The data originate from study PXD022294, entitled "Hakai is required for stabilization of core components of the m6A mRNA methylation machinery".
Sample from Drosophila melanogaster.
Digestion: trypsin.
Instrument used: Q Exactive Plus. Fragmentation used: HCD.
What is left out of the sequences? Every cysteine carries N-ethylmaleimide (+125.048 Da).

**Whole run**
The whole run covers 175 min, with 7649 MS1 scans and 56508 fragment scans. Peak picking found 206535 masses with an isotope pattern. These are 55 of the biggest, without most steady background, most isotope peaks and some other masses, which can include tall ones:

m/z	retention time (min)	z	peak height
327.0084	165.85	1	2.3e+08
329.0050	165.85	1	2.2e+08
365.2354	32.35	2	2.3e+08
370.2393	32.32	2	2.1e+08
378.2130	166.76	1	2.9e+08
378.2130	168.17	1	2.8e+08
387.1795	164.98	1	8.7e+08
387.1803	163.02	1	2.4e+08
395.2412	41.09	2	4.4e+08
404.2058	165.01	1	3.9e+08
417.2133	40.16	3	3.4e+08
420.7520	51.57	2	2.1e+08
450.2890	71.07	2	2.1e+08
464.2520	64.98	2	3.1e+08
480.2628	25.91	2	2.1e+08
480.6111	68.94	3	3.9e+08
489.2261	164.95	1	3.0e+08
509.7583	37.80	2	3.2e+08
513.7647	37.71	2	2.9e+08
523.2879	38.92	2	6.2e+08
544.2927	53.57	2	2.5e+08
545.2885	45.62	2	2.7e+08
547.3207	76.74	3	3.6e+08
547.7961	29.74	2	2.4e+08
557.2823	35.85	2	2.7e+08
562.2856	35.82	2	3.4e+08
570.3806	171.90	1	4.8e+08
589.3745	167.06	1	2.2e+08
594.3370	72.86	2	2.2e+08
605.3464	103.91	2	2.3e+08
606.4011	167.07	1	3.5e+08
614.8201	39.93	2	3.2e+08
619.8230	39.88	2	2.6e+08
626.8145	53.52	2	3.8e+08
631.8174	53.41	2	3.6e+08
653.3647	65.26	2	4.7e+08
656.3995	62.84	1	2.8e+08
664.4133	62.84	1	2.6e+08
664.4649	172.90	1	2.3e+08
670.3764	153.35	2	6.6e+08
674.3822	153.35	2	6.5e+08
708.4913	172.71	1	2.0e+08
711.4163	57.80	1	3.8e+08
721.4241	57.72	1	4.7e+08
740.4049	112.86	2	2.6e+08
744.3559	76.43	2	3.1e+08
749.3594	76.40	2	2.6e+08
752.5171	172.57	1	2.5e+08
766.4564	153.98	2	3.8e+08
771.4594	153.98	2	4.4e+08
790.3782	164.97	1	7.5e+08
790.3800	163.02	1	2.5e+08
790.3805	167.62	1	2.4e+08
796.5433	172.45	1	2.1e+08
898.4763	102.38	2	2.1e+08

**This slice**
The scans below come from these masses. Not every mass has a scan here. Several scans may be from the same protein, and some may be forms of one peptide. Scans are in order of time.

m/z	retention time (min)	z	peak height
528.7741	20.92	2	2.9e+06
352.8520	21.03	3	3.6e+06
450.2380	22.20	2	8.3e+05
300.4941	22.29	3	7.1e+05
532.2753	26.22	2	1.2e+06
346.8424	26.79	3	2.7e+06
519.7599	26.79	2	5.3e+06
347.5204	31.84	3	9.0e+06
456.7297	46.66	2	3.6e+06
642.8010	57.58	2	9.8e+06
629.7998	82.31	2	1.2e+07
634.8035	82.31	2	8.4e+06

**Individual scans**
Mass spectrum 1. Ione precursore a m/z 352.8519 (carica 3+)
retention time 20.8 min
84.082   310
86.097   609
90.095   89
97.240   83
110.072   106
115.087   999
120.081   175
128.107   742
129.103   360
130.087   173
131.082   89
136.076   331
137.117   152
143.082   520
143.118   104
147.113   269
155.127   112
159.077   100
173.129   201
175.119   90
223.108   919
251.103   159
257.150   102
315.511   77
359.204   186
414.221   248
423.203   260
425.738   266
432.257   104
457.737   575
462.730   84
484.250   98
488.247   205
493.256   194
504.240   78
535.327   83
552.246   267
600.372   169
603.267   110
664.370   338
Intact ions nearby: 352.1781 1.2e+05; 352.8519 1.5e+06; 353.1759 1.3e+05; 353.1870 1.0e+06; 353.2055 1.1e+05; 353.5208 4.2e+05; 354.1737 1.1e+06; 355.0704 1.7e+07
Putative IDs: {"AASYEM[Oxidation]LKK": "99%"}
Fragment ions: {"y1": 147.113, "y4": 535.327, "y5": 664.370, "y6^2": 414.221, "y7^2": 457.737, "y8^2": 493.256, "b2": 143.082, "y1-H2O": 129.103, "y1-NH3": 130.087, "y5-CH4SO": 600.372, "y7-CH4SO^2": 425.738, "y8-H2O^2": 484.250, "a2": 115.087, "int AS-CO": 131.082, "int AS": 159.077, "int SY-CO": 223.108, "int SY": 251.103, "immonium K-NH3": 84.082, "immonium L/I": 86.097, "immonium Y": 136.076}

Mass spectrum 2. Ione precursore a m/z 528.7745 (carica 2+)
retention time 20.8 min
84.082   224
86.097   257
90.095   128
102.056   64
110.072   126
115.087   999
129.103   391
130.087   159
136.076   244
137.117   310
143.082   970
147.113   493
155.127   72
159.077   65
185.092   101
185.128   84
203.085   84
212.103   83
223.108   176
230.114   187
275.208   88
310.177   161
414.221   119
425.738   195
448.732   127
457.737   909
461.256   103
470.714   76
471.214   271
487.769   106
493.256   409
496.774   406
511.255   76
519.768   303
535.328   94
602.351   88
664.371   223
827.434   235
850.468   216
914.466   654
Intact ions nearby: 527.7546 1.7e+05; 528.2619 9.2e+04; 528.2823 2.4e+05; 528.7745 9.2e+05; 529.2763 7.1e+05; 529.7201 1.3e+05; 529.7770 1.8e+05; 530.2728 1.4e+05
Same neutral mass as scan 1, in a different charge state and at about the same time. Shared peaks include that scan's b2, y1, y4, y5, y6^2, y7^2 and y8^2.
Putative IDs: {"AASYEM[Oxidation]LKK": "99%"}
Fragment ions: {"y1": 147.113, "y2": 275.208, "y4": 535.328, "y5": 664.371, "y6": 827.434, "y6^2": 414.221, "y7": 914.466, "y7^2": 457.737, "y8^2": 493.256, "b2": 143.082, "b3": 230.114, "y1-H2O": 129.103, "y1-NH3": 130.087, "y7-CH4SO": 850.468, "y7-CH4SO^2": 425.738, "y7-H2O^2": 448.732, "y8-CH4SO^2": 461.256, "b3-H2O": 212.103, "a2": 115.087, "precursor-CH4SO^2": 496.774, "precursor-H2O^2": 519.768, "int AS": 159.077, "immonium K-NH3": 84.082, "immonium L/I": 86.097, "immonium E": 102.056, "immonium Y": 136.076}

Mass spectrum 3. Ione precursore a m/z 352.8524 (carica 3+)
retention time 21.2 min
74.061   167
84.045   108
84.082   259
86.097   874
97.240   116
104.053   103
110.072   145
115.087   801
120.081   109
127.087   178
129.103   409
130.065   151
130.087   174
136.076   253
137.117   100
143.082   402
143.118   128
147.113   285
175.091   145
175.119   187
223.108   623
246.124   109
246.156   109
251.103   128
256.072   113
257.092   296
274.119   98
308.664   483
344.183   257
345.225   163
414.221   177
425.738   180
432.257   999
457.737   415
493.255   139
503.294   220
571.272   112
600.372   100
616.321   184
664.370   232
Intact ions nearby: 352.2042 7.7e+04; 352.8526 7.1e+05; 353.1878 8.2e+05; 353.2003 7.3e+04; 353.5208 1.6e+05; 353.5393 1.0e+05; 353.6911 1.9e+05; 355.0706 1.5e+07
The same neutral mass as scan 2, at another charge and at about the same time. Recurring here: that scan's b2, y1, y5, y6^2, y7^2 and y8^2.
Putative IDs: {"AASYEM[Oxidation]LKK": "99%"}
Fragment ions: {"y1": 147.113, "y1^2": 74.061, "y5": 664.370, "y6^2": 414.221, "y7^2": 457.737, "y8^2": 493.255, "b2": 143.082, "y1-H2O": 129.103, "y1-NH3": 130.087, "y5-CH4SO": 600.372, "y7-CH4SO^2": 425.738, "a2": 115.087, "immonium E-H2O": 84.045, "immonium K-NH3": 84.082, "immonium L/I": 86.097, "immonium M": 104.053, "immonium Y": 136.076}

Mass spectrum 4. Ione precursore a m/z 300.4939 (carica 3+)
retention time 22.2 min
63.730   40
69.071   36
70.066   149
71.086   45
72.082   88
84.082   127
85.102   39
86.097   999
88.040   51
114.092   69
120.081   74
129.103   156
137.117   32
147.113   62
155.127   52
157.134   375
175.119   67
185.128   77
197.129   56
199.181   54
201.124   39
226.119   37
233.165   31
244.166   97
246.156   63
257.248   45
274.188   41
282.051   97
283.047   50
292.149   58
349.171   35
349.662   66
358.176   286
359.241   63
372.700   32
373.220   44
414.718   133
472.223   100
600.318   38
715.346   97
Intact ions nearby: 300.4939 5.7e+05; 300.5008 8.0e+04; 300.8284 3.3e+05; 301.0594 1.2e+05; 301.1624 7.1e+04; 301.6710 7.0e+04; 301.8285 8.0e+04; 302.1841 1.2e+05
Putative IDs: {"AIDKCPK": "99%"}
Fragment ions: {"y1": 147.113, "y2": 244.166, "y3": 472.223, "y4": 600.318, "y5": 715.346, "y5^2": 358.176, "y6^2": 414.718, "b2": 185.128, "y1-H2O": 129.103, "y4-NH3^2": 292.149, "y5-H2O^2": 349.171, "y5-NH3^2": 349.662, "a2": 157.134, "immonium P": 70.066, "immonium K-NH3": 84.082, "immonium L/I": 86.097, "immonium D": 88.040}

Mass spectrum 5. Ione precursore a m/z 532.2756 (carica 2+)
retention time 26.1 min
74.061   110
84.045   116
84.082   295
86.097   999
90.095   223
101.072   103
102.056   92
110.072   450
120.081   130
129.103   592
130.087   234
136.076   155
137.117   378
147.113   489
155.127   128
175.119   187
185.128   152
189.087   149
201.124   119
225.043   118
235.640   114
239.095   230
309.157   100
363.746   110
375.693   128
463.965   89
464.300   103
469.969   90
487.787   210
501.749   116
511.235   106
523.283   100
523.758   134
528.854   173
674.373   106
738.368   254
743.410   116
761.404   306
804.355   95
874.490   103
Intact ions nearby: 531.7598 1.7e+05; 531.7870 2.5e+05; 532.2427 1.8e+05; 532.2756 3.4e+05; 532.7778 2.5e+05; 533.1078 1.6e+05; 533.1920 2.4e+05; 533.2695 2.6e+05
Putative IDs: {"[Delta:H(2)C(2)]-NGKYDEAIK": "35%", "none of these": "65%"}
Fragment ions: {"y1": 147.113, "y6": 738.368, "b7": 804.355, "y1-H2O": 129.103, "y1-NH3": 130.087, "b3-NH3": 309.157, "precursor-NH3^2": 523.758, "immonium E-H2O": 84.045, "immonium K-NH3": 84.082, "immonium L/I": 86.097, "immonium E": 102.056, "immonium Y": 136.076}

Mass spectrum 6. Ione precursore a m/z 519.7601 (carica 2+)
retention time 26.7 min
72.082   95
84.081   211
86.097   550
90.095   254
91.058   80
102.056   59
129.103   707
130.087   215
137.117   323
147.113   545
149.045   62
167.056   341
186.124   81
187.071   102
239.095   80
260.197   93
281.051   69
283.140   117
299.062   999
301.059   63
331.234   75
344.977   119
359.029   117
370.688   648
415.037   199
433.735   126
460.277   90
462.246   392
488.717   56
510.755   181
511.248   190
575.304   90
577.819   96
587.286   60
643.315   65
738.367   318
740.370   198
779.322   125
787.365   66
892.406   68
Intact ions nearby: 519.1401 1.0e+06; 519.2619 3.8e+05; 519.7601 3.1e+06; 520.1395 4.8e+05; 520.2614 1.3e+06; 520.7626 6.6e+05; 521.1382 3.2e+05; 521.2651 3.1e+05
Putative IDs: {"N[Deamidated]GKYDEAIK": "99%"}
Fragment ions: {"y1": 147.113, "y2": 260.197, "y3": 331.234, "y4": 460.277, "y5": 575.304, "y6": 738.367, "y7^2": 433.735, "y8^2": 462.246, "b7": 779.322, "b8": 892.406, "y1-H2O": 129.103, "y1-NH3": 130.087, "b3-H2O": 283.140, "precursor-H2O^2": 510.755, "precursor-NH3^2": 511.248, "immonium K-NH3": 84.081, "immonium L/I": 86.097, "immonium E": 102.056}

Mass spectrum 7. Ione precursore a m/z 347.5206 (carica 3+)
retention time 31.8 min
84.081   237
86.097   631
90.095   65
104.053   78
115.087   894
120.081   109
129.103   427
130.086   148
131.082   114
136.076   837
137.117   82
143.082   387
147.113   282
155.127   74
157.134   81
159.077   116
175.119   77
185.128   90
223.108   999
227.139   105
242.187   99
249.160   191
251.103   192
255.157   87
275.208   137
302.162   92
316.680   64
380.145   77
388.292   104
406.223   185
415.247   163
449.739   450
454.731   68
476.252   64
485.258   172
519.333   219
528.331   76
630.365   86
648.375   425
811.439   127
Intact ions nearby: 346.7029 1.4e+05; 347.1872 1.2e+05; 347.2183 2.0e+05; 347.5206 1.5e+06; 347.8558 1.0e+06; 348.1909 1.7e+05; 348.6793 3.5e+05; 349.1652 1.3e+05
Compared with scan 1, the neutral mass is about 15.99 Da lighter. The peaks in common include scan 1's b2 and y1. Shifted by that mass, divided by the ion's charge: scan 1's y4 to 519.333, y5 to 648.375, y6^2 to 406.223, y7^2 to 449.739, y8^2 to 485.258.
Putative IDs: {"AASYEMLKK": "99%"}
Fragment ions: {"y1": 147.113, "y2": 275.208, "y3": 388.292, "y4": 519.333, "y5": 648.375, "y6": 811.439, "y6^2": 406.223, "y7^2": 449.739, "y8^2": 485.258, "b2": 143.082, "y1-H2O": 129.103, "y1-NH3": 130.086, "y5-H2O": 630.365, "y8-H2O^2": 476.252, "a2": 115.087, "int AS-CO": 131.082, "int AS": 159.077, "int SY-CO": 223.108, "int LK": 242.187, "int SY": 251.103, "int SYE": 380.145, "immonium K-NH3": 84.081, "immonium L/I": 86.097, "immonium M": 104.053, "immonium Y": 136.076}

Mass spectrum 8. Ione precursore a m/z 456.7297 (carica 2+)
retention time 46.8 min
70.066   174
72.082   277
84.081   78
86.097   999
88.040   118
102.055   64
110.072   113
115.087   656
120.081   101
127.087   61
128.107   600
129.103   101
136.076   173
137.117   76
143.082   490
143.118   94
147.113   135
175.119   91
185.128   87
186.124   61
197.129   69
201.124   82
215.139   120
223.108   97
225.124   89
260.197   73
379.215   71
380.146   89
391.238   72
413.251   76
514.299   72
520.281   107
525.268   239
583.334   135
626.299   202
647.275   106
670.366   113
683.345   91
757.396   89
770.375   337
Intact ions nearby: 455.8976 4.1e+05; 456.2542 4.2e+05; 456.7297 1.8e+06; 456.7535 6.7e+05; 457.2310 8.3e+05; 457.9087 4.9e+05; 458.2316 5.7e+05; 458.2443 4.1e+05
Relative to scan 7, this peptide measures about 128.10 Da lighter. The peaks in common include scan 7's b2 and y1. Shifted by that mass: scan 7's y3 to 260.197 (y2 here), y4 to 391.238 (y3 here), y5 to 520.281 (y4 here), y6 to 683.345 (y5 here).
Putative IDs: {"AASYEMLK": "99%"}
Fragment ions: {"y1": 147.113, "y2": 260.197, "y3": 391.238, "y4": 520.281, "y5": 683.345, "y6": 770.375, "b2": 143.082, "y1-H2O": 129.103, "a2": 115.087, "int SYE": 380.146, "immonium K-NH3": 84.081, "immonium L/I": 86.097, "immonium E": 102.055, "immonium Y": 136.076}

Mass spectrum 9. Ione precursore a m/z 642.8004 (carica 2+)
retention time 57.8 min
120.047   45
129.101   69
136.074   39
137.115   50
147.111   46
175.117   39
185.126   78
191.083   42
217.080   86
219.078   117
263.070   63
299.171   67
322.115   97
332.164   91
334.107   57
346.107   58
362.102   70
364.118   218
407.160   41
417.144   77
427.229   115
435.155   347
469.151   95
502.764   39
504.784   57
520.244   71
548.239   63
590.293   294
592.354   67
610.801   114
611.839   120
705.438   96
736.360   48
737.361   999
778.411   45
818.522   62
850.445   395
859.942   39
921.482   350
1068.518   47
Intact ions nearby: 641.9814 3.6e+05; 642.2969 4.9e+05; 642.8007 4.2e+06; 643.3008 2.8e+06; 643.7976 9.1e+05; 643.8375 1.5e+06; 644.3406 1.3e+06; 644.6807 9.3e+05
Putative IDs: {"TDM[Oxidation]AIFYQNR[Label:13C(6)15N(4)]": "99%"}
Fragment ions: {"y1": 185.126, "y2": 299.171, "y3": 427.229, "y4": 590.293, "y5": 737.361, "y6": 850.445, "y7": 921.482, "y8": 1068.518, "b2": 217.080, "b3": 364.118, "b4": 435.155, "b5": 548.239, "b3-H2O": 346.107, "b4-H2O": 417.144, "a4": 407.160, "a5": 520.244, "precursor-CH4SO^2": 610.801, "int M[Oxidation]A-CO": 191.083, "int M[Oxidation]A": 219.078, "int DM[Oxidation]": 263.070, "int M[Oxidation]AI": 332.164, "int DM[Oxidation]A": 334.107, "immonium Y": 136.074}

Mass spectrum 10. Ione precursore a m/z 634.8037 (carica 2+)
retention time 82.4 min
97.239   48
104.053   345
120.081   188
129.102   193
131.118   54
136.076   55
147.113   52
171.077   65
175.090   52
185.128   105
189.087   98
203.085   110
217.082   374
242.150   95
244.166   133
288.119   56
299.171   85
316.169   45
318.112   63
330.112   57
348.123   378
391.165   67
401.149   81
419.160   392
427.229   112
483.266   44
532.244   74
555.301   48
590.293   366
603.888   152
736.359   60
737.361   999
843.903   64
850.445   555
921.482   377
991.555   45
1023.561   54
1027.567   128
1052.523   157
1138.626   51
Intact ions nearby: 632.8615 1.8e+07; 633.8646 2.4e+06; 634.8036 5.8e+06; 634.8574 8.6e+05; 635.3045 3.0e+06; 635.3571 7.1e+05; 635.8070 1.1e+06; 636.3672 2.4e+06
Relative to scan 9, the neutral mass is about 15.99 Da lighter. The peaks in common include scan 9's b2, y1, y2, y3, y4, y5, y6 and y7. Moved by the same mass: that scan's b3 to 348.123, b4 to 419.160, b5 to 532.244, y8 to 1052.523.
Putative IDs: {"TDMAIFYQNR[Label:13C(6)15N(4)]": "99%"}
Fragment ions: {"y1": 185.128, "y2": 299.171, "y3": 427.229, "y4": 590.293, "y5": 737.361, "y6": 850.445, "y7": 921.482, "y8": 1052.523, "b2": 217.082, "b3": 348.123, "b4": 419.160, "b5": 532.244, "b3-H2O": 330.112, "b4-H2O": 401.149, "a2": 189.087, "a4": 391.165, "int MA-CO": 175.090, "int MA": 203.085, "int MAI": 316.169, "int DMA": 318.112, "immonium M": 104.053, "immonium F": 120.081, "immonium Y": 136.076}

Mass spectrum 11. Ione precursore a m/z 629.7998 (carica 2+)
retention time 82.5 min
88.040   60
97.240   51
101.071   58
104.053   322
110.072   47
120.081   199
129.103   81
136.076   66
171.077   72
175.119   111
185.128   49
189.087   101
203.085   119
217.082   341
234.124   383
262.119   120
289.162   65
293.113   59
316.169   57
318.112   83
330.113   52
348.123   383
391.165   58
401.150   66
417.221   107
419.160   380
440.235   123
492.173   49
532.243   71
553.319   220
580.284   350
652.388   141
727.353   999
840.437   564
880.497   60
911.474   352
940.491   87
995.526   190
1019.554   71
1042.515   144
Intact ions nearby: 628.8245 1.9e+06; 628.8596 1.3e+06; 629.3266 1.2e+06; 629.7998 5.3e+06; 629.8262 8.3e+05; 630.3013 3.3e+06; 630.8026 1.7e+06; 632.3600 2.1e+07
Compared with scan 10, the neutral mass is about 10.01 Da lighter. Recurring here: that scan's b2, b3, b4 and b5. Moved by the same mass: scan 10's y1 to 175.119, y2 to 289.162, y3 to 417.221, y4 to 580.284, y5 to 727.353.
Putative IDs: {"TDMAIFYQNR": "99%"}
Fragment ions: {"y1": 175.119, "y2": 289.162, "y3": 417.221, "y4": 580.284, "y5": 727.353, "y6": 840.437, "y7": 911.474, "y8": 1042.515, "b2": 217.082, "b3": 348.123, "b4": 419.160, "b5": 532.243, "b3-H2O": 330.113, "b4-H2O": 401.150, "a2": 189.087, "a4": 391.165, "int AI": 185.128, "int MA": 203.085, "int MAI": 316.169, "int DMA": 318.112, "immonium D": 88.040, "immonium Q": 101.071, "immonium M": 104.053, "immonium F": 120.081, "immonium Y": 136.076}

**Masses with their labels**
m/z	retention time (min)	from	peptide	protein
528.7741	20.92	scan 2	AASYEM[Oxidation]LKK	Tom70
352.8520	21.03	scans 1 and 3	AASYEM[Oxidation]LKK	Tom70
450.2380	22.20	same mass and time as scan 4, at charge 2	AIDKCPK	Tom70
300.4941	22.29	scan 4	AIDKCPK	Tom70
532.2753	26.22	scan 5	[Delta:H(2)C(2)]-NGKYDEAIK (only a guess)	Tom70, if the peptide is right
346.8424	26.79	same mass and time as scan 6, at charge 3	N[Deamidated]GKYDEAIK	Tom70
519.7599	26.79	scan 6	N[Deamidated]GKYDEAIK	Tom70
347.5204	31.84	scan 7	AASYEMLKK	Tom70
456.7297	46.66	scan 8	AASYEMLK	Tom70
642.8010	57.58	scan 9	TDM[Oxidation]AIFYQNR[Label:13C(6)15N(4)]	Tom70
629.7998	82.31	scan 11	TDMAIFYQNR	Tom70
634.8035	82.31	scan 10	TDMAIFYQNR[Label:13C(6)15N(4)]	Tom70

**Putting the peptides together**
- Scans 1, 2, 3, 4, 6, 7, 8, 9, 10 and 11: 5 peptides of RE66761p (Tom70, Q8MT29). These scans cover residues 103-111, 116-122 and 126-144 of its 589 residues. Scan 5 may belong here too.